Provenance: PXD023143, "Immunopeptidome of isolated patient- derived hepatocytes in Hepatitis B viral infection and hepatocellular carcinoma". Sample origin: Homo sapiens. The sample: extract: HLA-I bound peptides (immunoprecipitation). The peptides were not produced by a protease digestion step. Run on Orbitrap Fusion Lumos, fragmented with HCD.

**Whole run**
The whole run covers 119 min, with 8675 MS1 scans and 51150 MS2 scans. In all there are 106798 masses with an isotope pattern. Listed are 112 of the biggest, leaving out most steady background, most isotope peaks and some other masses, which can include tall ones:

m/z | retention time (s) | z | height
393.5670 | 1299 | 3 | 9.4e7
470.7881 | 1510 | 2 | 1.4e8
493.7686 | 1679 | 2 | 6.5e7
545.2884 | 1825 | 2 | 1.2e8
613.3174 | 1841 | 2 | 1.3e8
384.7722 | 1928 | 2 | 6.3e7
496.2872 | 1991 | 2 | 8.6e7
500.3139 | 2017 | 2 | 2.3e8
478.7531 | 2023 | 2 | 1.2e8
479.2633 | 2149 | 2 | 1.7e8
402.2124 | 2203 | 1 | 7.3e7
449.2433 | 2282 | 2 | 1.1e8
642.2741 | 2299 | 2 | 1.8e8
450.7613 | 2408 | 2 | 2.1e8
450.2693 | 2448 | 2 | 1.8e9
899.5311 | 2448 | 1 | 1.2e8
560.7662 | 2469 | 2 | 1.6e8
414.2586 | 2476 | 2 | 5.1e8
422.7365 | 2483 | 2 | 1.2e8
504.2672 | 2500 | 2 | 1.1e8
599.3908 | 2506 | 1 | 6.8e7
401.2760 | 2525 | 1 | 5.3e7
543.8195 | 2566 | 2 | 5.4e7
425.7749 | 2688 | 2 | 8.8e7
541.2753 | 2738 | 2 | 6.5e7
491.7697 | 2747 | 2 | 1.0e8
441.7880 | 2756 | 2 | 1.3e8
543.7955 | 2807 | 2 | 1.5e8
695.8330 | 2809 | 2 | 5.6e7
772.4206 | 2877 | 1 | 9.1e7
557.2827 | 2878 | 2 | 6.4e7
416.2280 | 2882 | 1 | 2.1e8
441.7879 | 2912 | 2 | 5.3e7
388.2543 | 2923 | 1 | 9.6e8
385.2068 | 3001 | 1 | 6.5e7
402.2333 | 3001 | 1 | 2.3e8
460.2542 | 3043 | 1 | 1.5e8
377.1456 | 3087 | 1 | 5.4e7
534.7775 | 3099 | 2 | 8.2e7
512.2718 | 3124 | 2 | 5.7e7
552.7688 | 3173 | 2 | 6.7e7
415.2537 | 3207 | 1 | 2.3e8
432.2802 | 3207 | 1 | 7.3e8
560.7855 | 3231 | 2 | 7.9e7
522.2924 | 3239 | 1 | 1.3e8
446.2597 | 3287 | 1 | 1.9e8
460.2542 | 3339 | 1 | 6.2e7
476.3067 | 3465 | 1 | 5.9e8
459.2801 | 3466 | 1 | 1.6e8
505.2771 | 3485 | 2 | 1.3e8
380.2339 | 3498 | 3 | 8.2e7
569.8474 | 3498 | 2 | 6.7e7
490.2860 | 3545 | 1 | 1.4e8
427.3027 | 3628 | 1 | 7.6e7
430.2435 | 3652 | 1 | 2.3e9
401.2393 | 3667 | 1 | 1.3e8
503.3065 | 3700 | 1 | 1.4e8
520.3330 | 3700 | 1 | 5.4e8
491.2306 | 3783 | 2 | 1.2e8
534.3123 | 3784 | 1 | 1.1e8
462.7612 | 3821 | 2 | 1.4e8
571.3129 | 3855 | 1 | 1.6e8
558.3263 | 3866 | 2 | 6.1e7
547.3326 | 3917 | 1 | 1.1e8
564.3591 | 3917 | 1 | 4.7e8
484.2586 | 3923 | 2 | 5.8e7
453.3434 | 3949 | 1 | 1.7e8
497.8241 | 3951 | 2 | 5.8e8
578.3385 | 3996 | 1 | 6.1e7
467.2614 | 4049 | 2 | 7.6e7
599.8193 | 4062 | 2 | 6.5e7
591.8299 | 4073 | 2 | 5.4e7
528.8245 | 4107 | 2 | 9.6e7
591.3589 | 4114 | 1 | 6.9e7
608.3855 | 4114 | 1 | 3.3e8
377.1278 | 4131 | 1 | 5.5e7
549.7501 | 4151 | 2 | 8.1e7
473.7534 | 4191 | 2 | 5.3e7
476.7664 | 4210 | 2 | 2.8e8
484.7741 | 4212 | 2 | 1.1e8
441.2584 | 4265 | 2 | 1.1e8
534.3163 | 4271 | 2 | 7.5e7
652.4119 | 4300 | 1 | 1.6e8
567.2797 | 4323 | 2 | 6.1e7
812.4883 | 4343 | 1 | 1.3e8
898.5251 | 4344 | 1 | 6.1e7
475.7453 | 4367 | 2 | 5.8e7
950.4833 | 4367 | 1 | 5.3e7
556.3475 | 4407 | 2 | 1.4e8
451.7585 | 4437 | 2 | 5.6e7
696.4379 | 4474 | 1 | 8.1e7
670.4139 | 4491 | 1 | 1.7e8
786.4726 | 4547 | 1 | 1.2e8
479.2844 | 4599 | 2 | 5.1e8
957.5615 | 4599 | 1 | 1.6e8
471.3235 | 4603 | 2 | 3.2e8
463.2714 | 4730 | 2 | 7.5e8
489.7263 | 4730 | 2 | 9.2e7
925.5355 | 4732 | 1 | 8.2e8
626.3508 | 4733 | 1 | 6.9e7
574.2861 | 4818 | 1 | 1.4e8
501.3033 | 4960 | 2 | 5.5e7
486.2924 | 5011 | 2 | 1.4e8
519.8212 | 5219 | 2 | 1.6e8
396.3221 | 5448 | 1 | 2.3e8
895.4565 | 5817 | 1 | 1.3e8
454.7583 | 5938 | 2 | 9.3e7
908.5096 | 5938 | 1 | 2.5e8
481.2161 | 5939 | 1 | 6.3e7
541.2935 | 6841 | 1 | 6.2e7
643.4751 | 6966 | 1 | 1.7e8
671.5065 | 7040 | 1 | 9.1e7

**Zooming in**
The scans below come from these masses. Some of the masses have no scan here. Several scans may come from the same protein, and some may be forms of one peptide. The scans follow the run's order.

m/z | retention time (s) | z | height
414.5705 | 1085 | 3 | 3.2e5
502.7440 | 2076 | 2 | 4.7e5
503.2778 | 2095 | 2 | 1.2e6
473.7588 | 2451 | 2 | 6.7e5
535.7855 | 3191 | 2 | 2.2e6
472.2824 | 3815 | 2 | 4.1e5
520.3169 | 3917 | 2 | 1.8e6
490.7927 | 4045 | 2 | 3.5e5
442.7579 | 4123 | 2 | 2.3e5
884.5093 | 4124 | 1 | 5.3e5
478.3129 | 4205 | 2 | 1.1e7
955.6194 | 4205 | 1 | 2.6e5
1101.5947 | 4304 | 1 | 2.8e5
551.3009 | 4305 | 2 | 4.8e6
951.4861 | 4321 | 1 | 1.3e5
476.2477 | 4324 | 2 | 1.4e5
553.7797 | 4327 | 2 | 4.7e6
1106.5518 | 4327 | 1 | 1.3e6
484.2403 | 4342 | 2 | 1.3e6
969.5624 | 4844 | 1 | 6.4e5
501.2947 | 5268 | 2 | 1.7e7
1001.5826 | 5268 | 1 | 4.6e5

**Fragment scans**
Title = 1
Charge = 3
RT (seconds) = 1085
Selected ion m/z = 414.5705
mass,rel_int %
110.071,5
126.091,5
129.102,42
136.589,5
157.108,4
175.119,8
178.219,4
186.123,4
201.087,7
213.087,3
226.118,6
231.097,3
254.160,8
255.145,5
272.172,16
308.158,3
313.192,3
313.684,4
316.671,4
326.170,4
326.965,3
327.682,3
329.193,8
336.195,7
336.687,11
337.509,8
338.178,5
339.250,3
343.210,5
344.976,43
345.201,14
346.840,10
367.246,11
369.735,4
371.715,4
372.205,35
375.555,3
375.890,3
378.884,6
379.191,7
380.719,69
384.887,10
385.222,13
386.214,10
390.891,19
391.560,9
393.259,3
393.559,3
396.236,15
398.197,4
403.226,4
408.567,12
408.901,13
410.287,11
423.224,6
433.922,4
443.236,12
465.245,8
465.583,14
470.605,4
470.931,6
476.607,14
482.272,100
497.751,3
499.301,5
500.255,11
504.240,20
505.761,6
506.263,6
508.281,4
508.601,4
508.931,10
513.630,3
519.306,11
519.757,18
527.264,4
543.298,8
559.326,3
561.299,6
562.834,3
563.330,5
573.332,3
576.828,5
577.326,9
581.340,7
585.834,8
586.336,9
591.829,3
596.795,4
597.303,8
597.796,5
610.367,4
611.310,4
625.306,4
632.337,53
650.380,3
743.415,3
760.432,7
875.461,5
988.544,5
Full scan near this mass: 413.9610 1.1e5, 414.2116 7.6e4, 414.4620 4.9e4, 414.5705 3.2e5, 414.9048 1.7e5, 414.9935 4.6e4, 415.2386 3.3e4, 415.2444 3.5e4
Proposed peptide: RPLDKKREEA (very strong, 99%)
Fragment assignments:
175.119 b3-H2O^2+
201.087 y2-H2O
254.160 b2
308.158 y5-NH3^2+
316.671 y5^2+
326.170 PLD internal
339.250 a3
367.246 b3
369.735 b6^2+
371.715 y6-H2O^2+
372.205 y6-NH3^2+
380.719 y6^2+
408.567 precursor-H2O^3+
408.901 precursor-H2O^3+ M+1
465.245 b4-NH3
482.272 b4
504.240 y4
543.298 y9^2+
576.828 b9^2+
610.367 b5
632.337 y5
760.432 y6
875.461 y7
988.544 y8

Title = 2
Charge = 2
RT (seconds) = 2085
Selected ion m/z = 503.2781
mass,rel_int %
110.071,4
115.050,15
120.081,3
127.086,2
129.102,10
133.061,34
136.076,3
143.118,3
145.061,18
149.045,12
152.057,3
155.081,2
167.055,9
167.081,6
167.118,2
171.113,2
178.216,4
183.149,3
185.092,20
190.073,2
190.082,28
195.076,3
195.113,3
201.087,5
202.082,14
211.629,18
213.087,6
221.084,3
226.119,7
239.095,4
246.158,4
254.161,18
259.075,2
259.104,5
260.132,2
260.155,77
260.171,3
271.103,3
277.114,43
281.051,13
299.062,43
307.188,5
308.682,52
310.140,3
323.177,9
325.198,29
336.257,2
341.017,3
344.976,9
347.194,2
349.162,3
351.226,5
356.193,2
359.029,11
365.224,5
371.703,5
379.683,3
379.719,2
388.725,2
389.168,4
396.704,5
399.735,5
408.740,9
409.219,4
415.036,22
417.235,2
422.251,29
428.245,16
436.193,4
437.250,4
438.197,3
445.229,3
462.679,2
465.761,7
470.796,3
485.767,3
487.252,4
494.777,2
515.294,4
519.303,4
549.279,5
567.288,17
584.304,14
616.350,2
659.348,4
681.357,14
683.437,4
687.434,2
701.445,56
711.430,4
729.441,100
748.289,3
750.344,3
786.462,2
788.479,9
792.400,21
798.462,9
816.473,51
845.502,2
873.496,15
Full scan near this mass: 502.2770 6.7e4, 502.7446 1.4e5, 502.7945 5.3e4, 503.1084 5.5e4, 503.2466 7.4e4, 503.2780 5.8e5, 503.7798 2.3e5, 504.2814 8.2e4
Proposed peptide: RPAPPPISGGG (very strong, 99%)
Fragment assignments:
115.050 y2-H2O
133.061 y2
145.061 SG internal
167.118 PP-CO internal
190.082 y3
195.113 PP internal
202.082 SGG internal
254.161 b2
259.104 y4-H2O
260.155 b5^2+
277.114 y4
307.188 b3-H2O
308.682 b6^2+
325.198 b3
365.224 b7^2+
399.735 b8-H2O^2+
408.740 b8^2+
422.251 b4
428.245 b9-H2O^2+
437.250 b9^2+
465.761 b10^2+
487.252 y6
519.303 b5
584.304 y7
616.350 b6
681.357 y8
701.445 a7
711.430 b7-H2O
729.441 b7
788.479 a8
798.462 b8-H2O
816.473 b8
845.502 a9
873.496 b9

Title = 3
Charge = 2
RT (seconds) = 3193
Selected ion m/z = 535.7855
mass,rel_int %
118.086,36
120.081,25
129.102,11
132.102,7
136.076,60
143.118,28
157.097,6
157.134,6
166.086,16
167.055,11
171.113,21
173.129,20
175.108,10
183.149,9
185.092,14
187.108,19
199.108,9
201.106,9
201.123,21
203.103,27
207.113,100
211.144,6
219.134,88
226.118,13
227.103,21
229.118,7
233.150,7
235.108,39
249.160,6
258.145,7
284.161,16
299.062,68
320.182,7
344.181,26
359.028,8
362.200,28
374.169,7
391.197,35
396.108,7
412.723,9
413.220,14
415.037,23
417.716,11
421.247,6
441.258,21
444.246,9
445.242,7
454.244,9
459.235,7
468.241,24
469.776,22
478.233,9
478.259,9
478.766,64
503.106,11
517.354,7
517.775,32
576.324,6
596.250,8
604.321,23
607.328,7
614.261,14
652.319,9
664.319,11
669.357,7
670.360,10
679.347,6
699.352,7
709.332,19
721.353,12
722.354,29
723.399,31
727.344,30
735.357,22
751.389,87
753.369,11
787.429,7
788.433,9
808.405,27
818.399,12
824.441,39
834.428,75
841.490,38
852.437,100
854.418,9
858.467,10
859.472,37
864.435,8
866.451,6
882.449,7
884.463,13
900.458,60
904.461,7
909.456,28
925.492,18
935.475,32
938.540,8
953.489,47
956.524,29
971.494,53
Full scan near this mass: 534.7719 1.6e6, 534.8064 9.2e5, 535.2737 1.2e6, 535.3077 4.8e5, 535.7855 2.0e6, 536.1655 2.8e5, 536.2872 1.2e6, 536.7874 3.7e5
Proposed peptide: VANRYFTTV (very strong, 99%)
Fragment assignments:
118.086 y1
120.081 immonium F
136.076 immonium Y
143.118 a2
171.113 b2
201.123 y2-H2O
219.134 y2
320.182 y3
417.716 b7-H2O^2+
441.258 b4
468.241 b8-H2O^2+
576.324 a5
604.321 b5
723.399 a6
751.389 b6
824.441 a7
834.428 b7-H2O
852.437 b7
882.449 y7-H2O
900.458 y7
925.492 a8
935.475 b8-H2O
953.489 b8
971.494 y8

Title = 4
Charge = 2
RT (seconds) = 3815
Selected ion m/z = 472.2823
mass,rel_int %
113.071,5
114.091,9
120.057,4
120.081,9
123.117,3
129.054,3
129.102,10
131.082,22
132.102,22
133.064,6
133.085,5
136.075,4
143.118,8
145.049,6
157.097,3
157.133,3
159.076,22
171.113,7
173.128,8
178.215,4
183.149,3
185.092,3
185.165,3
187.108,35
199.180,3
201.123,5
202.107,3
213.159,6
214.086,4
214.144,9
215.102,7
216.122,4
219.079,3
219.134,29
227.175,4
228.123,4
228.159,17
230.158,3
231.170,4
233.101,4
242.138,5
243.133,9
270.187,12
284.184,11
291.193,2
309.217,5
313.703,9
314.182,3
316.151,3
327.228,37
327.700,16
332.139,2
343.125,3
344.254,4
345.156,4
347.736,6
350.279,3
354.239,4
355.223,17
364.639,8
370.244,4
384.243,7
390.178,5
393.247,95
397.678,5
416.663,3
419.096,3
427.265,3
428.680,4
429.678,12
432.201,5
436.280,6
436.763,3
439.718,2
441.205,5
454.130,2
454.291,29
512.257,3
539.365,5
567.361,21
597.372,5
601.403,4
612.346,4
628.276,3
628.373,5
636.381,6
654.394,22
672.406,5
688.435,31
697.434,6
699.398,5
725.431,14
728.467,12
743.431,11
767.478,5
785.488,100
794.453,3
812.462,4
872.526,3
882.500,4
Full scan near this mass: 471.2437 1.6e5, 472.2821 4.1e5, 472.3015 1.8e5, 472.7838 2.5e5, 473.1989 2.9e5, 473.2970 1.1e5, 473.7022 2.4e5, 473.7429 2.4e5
Proposed peptide: ASPSRLLSL (very strong, 99%)
Fragment assignments:
114.091 y1-H2O
131.082 a2
132.102 y1
159.076 b2
201.123 y2-H2O
219.134 y2
384.243 y7-H2O^2+
393.247 y7^2+
436.763 y8^2+
567.361 PSRLL internal
601.403 y5
612.346 b6
654.394 PSRLLS internal
688.435 y6
697.434 a7
725.431 b7
767.478 y7-H2O
785.488 y7
794.453 b8-H2O
812.462 b8
872.526 y8

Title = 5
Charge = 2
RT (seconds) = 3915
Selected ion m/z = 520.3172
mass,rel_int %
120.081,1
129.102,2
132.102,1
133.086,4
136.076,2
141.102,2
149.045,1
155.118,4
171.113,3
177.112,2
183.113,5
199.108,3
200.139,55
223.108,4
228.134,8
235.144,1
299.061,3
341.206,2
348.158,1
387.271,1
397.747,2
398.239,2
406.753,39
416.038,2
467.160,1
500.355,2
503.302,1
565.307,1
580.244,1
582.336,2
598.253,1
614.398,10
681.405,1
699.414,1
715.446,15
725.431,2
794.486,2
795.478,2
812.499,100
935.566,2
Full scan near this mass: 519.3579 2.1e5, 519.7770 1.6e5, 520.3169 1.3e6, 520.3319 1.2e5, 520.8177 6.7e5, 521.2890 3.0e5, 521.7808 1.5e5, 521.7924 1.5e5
Proposed peptide: NIPTNLRVL (very strong, 99%)
Fragment assignments:
132.102 y1
171.113 PT-CO internal
199.108 PT internal
200.139 a2
228.134 b2
387.271 y3
397.747 y7-H2O^2+
398.239 y7-NH3^2+
406.753 y7^2+
500.355 y4
582.336 PTNLR internal
614.398 y5
681.405 PTNLRV internal
715.446 y6
794.486 y7-H2O
795.478 y7-NH3
812.499 y7

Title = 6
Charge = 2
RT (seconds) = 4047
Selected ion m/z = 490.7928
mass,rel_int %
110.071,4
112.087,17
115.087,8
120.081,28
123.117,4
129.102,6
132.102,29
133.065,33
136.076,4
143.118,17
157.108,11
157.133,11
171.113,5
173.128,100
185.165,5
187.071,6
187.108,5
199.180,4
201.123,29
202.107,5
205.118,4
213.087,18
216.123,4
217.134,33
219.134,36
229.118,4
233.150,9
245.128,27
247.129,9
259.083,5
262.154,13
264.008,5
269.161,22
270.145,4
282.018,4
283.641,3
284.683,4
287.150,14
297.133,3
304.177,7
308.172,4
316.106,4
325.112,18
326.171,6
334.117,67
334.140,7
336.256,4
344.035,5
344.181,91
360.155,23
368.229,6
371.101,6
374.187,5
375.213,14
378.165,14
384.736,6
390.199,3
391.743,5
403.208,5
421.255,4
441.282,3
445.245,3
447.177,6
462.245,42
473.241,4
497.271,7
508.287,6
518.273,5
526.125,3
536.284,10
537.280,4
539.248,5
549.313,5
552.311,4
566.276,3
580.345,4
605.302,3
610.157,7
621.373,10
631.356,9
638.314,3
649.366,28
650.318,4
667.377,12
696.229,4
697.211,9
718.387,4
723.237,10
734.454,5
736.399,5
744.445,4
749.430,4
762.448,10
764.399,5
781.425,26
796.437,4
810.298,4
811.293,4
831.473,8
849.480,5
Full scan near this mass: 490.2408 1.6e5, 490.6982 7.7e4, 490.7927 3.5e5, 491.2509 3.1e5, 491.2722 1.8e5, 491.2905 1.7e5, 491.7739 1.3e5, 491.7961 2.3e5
Proposed peptide: AVHLDLLSL (strong, 95%)
Fragment assignments:
110.071 immonium H
132.102 y1
143.118 a2
171.113 b2
201.123 y2-H2O
219.134 y2
308.172 b3
421.255 b4
508.287 a5
518.273 b5-H2O
536.284 b5
621.373 a6
631.356 b6-H2O
649.366 b6
734.454 a7
744.445 b7-H2O
762.448 b7
831.473 b8-H2O
849.480 b8
Probable second peptide in the scan: SLNGLEVHL, 2+, precursor 491.27. Ions: y2 269.161, y3 368.229, y4 497.271, y6 667.377, y7 781.425

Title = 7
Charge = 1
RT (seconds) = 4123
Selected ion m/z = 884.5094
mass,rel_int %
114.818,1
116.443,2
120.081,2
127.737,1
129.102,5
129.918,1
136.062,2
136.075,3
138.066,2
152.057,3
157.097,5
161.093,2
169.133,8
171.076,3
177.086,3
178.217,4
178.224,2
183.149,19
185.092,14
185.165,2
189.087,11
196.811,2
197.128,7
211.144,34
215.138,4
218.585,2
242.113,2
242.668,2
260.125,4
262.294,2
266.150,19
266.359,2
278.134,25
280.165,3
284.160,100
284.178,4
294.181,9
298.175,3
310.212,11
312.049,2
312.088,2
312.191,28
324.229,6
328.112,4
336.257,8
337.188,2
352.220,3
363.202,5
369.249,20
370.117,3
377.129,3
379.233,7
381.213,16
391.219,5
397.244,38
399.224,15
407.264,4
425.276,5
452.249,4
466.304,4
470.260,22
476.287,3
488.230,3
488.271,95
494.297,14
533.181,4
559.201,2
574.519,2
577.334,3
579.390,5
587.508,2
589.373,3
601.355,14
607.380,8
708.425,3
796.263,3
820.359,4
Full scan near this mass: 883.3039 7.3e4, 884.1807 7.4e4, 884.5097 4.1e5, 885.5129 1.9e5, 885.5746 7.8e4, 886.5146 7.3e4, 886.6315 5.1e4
Proposed peptide: SPVLPLTSA (very strong, 99%)
Fragment assignments:
157.097 a2
161.093 TS-CO internal
169.133 PV-CO internal
171.076 TS-H2O internal
177.086 y2
183.149 LP-CO internal
185.092 b2
189.087 TS internal
197.128 PV internal
211.144 LP internal
215.138 LT internal
260.125 y3-H2O
278.134 y3
284.160 b3
294.181 PLT-H2O internal
310.212 PVL internal
312.191 PLT internal
324.229 LPL internal
369.249 a4
379.233 b4-H2O
391.219 y4
397.244 b4
399.224 PLTS internal
407.264 PVLP internal
425.276 LPLT internal
466.304 a5
470.260 y5-H2O
476.287 b5-H2O
488.271 y5
494.297 b5
579.390 a6
589.373 b6-H2O
601.355 y6
607.380 b6
708.425 b7

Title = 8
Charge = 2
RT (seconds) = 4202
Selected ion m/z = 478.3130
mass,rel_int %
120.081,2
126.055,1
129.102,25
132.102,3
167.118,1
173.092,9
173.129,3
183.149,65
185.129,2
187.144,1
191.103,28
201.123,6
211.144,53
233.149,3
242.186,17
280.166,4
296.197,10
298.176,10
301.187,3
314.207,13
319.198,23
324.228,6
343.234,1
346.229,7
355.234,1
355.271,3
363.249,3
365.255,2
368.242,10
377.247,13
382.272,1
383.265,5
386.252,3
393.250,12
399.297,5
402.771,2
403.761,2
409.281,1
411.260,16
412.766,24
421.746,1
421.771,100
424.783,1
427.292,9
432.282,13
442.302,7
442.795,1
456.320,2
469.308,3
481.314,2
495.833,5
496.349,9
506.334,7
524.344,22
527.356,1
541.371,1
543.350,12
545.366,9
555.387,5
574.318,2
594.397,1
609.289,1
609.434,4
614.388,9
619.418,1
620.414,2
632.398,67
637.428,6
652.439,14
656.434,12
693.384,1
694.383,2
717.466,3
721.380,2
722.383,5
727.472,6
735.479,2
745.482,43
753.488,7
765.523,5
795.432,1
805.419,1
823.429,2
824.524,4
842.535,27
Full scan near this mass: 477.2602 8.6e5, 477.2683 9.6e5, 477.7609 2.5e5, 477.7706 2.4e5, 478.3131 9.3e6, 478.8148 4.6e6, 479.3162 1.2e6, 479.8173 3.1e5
Proposed peptide: LPLSLLKTA (very strong, 99%)
Fragment assignments:
173.092 y2-H2O
173.129 LS-CO internal
183.149 a2
191.103 y2
201.123 LS internal
211.144 b2
242.186 LK internal
280.166 PLS-H2O internal
296.197 LSL-H2O internal
298.176 PLS internal
301.187 y3-H2O
314.207 LSL internal
319.198 y3
324.228 b3
343.234 LKT internal
355.271 LLK internal
383.265 b7^2+
393.250 b4-H2O
411.260 b4
412.766 y8-H2O^2+
421.771 y8^2+
424.783 b8-H2O^2+
427.292 LSLL internal
432.282 y4
442.302 SLLK internal
456.320 LLKT internal
469.308 precursor-H2O^2+
496.349 a5
506.334 b5-H2O
524.344 b5
527.356 y5-H2O
545.366 y5
609.434 a6
614.388 y6-H2O
619.418 b6-H2O
632.398 y6
637.428 b6
652.439 PLSLLK internal
727.472 y7-H2O
745.482 y7
765.523 b7
824.524 y8-H2O
842.535 y8

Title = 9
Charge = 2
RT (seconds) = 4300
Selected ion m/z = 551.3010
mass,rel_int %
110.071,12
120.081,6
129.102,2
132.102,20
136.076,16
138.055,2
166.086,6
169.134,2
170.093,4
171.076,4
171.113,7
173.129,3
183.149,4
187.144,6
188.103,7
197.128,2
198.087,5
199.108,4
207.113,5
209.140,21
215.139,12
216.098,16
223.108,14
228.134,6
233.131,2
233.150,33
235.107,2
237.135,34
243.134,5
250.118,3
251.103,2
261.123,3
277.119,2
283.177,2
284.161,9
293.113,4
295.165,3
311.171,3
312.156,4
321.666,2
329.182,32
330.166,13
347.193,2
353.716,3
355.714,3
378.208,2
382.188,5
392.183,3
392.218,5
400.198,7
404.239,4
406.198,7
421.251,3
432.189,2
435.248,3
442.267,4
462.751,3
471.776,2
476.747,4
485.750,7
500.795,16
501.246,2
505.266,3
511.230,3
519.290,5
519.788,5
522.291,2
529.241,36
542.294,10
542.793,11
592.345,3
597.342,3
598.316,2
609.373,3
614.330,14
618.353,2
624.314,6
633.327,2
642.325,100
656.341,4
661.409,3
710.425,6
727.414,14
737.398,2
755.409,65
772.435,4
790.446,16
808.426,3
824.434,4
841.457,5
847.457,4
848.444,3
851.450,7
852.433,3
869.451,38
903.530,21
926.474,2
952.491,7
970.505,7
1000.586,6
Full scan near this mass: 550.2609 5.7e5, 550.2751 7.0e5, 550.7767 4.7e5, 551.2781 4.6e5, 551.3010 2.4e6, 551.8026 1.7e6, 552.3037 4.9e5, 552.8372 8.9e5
Proposed peptide: HVYELLNTI (very strong, 99%)
Fragment assignments:
110.071 immonium H
132.102 y1
136.076 immonium Y
188.103 NT-CO internal
198.087 NT-H2O internal
209.140 a2
215.139 y2-H2O
216.098 NT internal
228.134 LN internal
233.150 y2
237.135 b2
243.134 EL internal
293.113 YE internal
321.666 b5^2+
329.182 y3-H2O
330.166 y3-NH3
347.193 y3
378.208 b6^2+
382.188 b3-H2O
392.183 VYE internal
400.198 b3
406.198 YEL internal
442.267 y4-H2O
476.747 b8-H2O^2+
485.750 b8^2+
501.246 a4
505.266 VYEL internal
511.230 b4-H2O
529.241 b4
542.294 precursor-H2O^2+
542.793 precursor-NH3^2+
614.330 a5
624.314 b5-H2O
642.325 b5
727.414 a6
737.398 b6-H2O
755.409 b6
841.457 a7
847.457 y7-H2O
848.444 y7-NH3
852.433 b7-NH3
869.451 b7
952.491 b8-H2O
970.505 b8
Probable second peptide in the scan: TPIERIPYL, 2+, precursor 551.32. Ions: b2 199.108, y2 295.165, y3 392.218, y6 790.446, y7 903.530, y8 1000.586

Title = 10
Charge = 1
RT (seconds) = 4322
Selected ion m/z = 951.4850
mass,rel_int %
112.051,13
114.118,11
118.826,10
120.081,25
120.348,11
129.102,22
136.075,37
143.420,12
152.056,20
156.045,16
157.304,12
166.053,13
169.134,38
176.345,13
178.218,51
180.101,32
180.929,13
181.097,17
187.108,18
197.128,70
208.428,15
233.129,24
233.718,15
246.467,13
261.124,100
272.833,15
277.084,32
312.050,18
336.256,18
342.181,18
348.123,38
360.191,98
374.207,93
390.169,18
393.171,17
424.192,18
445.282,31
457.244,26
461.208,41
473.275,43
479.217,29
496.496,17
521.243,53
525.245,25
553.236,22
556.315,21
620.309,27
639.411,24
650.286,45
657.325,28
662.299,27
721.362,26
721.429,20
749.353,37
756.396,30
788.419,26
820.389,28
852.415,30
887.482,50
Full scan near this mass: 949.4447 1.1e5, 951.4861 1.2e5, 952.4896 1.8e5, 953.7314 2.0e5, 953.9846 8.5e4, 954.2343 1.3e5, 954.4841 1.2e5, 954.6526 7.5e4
Proposed peptide: VPYLM(ox)EAI (very strong, 99%)
Fragment assignments:
136.075 immonium Y
169.134 a2
197.128 b2
348.123 M(ox)EA internal
360.191 b3
374.207 PYL internal
390.169 LM(ox)E internal
424.192 YLM(ox) internal
445.282 a4
461.208 y4-H2O
473.275 b4
479.217 y4
521.243 PYLM(ox) internal
553.236 YLM(ox)E internal
556.315 b5-CH4SO
620.309 b5
650.286 PYLM(ox)E internal
721.362 a6
749.353 b6
756.396 b7-CH4SO
788.419 y7-CH4SO
820.389 b7
852.415 y7
887.482 precursor-CH4SO

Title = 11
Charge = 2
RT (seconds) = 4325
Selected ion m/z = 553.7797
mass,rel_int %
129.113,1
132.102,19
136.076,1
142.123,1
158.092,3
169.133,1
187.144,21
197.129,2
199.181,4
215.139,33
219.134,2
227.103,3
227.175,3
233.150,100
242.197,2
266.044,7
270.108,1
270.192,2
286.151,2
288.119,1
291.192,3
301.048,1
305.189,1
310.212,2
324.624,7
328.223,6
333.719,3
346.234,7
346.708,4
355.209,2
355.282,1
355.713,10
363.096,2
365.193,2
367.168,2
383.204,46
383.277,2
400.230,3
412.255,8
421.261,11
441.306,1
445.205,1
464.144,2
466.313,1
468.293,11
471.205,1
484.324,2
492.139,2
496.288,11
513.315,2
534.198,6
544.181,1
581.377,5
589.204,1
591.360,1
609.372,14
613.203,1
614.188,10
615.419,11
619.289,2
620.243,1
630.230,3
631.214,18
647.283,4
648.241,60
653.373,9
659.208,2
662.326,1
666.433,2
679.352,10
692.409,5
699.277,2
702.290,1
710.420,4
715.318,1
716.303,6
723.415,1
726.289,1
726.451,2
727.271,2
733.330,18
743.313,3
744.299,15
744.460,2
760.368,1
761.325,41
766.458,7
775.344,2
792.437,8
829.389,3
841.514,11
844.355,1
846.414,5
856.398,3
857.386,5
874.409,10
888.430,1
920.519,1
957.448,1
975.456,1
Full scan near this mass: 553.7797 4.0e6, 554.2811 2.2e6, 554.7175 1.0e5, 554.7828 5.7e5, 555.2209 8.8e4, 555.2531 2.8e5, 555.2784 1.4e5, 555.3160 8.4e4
Proposed peptide: M(ox)DDNRLLTL (very strong, 99%)
Fragment assignments:
129.113 immonium R
132.102 y1
199.181 LL-CO internal
215.139 y2-H2O
227.175 LL internal
233.150 y2
242.197 RL-CO internal
270.192 RL internal
324.624 b5^2+
328.223 y3-H2O
346.234 y3
383.277 RLL internal
441.306 y4-H2O
464.144 a4
484.324 RLLT internal
492.139 b4
615.419 y5
620.243 a5
630.230 b5-H2O
631.214 b5-NH3
648.241 b5
733.330 a6
743.313 b6-H2O
744.299 b6-NH3
761.325 b6
846.414 a7
856.398 b7-H2O
857.386 b7-NH3
874.409 b7
957.448 b8-H2O
975.456 b8

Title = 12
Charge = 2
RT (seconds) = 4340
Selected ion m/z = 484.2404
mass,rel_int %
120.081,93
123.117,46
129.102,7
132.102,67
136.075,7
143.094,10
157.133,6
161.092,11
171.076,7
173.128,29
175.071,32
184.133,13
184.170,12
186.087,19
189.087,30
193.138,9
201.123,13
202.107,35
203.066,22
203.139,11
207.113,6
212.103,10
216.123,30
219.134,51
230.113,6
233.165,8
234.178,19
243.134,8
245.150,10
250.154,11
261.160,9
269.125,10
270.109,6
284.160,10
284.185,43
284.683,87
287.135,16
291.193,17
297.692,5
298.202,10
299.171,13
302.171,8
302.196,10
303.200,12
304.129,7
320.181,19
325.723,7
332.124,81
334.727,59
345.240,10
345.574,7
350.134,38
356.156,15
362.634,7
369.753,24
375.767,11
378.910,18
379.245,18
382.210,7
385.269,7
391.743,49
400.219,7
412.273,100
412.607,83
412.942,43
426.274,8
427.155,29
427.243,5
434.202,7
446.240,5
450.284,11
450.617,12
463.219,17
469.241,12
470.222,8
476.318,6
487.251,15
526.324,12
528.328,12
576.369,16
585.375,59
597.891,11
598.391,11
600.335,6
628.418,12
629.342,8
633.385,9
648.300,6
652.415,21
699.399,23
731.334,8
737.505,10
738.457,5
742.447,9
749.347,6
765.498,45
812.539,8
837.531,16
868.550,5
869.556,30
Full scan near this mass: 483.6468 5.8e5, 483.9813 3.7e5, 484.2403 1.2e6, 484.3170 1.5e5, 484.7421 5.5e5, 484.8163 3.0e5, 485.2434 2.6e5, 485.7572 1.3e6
Proposed peptide: DSFLGQTSI (very strong, 99%)
Fragment assignments:
120.081 immonium F
132.102 y1
175.071 a2
201.123 y2-H2O
203.066 b2
219.134 y2
269.125 GQT-H2O internal
287.135 GQT internal
299.171 LGQ internal
302.171 y3-H2O
320.181 y3
332.124 b3-H2O
350.134 b3
400.219 LGQT internal
446.240 FLGQ internal
463.219 b4
487.251 y5-H2O
600.335 y6-H2O
648.300 b6
731.334 b7-H2O
749.347 b7

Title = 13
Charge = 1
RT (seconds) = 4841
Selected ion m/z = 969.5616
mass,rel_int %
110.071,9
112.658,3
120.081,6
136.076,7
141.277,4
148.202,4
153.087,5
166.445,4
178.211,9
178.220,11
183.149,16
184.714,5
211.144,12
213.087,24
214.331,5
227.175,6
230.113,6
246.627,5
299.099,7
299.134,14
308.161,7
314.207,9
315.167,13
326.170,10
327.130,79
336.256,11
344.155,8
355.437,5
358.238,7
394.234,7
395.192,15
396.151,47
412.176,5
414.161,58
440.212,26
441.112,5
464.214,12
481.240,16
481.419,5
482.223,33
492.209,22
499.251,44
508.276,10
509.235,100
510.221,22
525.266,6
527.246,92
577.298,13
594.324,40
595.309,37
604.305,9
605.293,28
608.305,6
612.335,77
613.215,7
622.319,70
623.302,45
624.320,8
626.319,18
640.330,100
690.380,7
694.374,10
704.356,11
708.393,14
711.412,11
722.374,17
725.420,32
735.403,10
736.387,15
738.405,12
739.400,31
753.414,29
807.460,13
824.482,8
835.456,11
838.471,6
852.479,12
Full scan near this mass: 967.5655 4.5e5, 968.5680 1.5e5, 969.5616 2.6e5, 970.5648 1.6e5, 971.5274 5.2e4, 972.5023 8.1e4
Proposed peptide: LPDNSILVV (very strong, 99%)
Fragment assignments:
183.149 a2
211.144 b2
314.207 SIL internal
315.167 NSI internal
326.170 b3
327.130 PDN internal
414.161 PDNS internal
440.212 b4
499.251 a5
509.235 b5-H2O
510.221 b5-NH3
527.246 b5
612.335 a6
622.319 b6-H2O
623.302 b6-NH3
640.330 b6
725.420 a7
735.403 b7-H2O
736.387 b7-NH3
753.414 b7
824.482 a8
835.456 b8-NH3
838.471 y8-H2O
852.479 b8

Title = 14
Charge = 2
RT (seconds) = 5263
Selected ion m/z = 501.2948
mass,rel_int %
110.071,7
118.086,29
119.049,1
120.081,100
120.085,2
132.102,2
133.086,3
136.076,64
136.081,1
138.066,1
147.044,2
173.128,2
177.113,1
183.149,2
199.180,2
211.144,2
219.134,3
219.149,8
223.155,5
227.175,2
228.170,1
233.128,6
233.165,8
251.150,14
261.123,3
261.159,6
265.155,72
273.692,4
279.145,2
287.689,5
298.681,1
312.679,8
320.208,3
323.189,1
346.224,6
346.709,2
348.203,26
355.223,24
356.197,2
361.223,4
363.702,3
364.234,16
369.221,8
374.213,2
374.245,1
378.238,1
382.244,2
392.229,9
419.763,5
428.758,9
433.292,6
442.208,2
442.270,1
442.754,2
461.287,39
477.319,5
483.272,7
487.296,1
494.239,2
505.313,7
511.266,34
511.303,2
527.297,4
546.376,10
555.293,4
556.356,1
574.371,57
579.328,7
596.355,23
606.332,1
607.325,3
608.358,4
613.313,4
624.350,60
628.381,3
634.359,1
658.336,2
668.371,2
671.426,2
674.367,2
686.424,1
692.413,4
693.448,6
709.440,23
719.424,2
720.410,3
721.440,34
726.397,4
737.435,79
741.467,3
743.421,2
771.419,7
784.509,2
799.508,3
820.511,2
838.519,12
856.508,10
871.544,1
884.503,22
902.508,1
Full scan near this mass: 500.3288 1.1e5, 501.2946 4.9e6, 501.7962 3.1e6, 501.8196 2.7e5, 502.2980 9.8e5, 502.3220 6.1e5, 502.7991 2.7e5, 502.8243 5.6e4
Proposed peptide: YPLHILFV (very strong, 99%)
Fragment assignments:
110.071 immonium H
118.086 y1
120.081 immonium F
136.076 immonium Y
183.149 PL-CO internal
199.180 IL-CO internal
211.144 PL internal
223.155 LH-CO internal
227.175 IL internal
233.128 a2
233.165 LF-CO internal
251.150 LH internal
261.123 b2
261.159 LF internal
265.155 y2
312.679 b5^2+
348.203 PLH internal
356.197 b3-H2O
364.234 LHI internal
369.221 b6^2+
374.245 ILF internal
378.238 y3
419.763 y7^2+
442.754 b7^2+
461.287 PLHI internal
477.319 LHIL internal
483.272 a4
511.266 b4
511.303 HILF internal
574.371 PLHIL internal
596.355 a5
624.350 b5
628.381 y5
709.440 a6
719.424 b6-H2O
721.440 PLHILF internal
737.435 b6
741.467 y6
838.519 y7
856.508 a7
884.503 b7

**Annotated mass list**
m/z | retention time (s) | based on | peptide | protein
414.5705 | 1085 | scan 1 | RPLDKKREEA | FGB
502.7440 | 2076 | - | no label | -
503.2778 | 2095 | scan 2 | RPAPPPISGGG | FGB
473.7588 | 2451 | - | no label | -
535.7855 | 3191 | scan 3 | VANRYFTTV | GAPVD1
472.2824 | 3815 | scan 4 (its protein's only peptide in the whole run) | ASPSRLLSL | LIPE (rests on one peptide)
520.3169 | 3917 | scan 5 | NIPTNLRVL | FGB
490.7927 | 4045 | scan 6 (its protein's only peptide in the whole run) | AVHLDLLSL | CD68 (rests on one peptide)
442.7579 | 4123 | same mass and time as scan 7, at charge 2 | SPVLPLTSA | POU2F1
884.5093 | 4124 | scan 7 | SPVLPLTSA | POU2F1
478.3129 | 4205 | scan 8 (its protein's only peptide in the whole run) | LPLSLLKTA | LSM4 (rests on one peptide)
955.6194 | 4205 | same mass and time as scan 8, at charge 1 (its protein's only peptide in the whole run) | LPLSLLKTA | LSM4 (rests on one peptide)
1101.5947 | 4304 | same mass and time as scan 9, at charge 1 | HVYELLNTI | NCKAP1L
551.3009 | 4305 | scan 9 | HVYELLNTI | NCKAP1L
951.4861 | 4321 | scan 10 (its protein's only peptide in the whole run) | VPYLM(ox)EAI | HADH (rests on one peptide)
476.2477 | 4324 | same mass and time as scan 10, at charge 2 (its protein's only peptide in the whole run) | VPYLM(ox)EAI | HADH (rests on one peptide)
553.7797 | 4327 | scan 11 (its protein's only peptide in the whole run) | M(ox)DDNRLLTL | DNAH10 (rests on one peptide)
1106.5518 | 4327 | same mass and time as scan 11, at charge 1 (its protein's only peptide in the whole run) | M(ox)DDNRLLTL | DNAH10 (rests on one peptide)
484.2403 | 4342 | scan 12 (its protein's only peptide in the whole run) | DSFLGQTSI | SEC23IP (rests on one peptide)
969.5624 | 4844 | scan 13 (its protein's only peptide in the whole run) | LPDNSILVV | ILVBL (rests on one peptide)
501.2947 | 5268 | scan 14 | YPLHILFV | AP1B1
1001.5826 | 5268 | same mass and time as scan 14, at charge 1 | YPLHILFV | AP1B1

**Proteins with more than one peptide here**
- Scans 1, 2 and 5: 3 peptides of Fibrinogen beta chain (FGB, P02675). These scans cover residues 47-56, 60-70 and 190-198 of its 491 residues.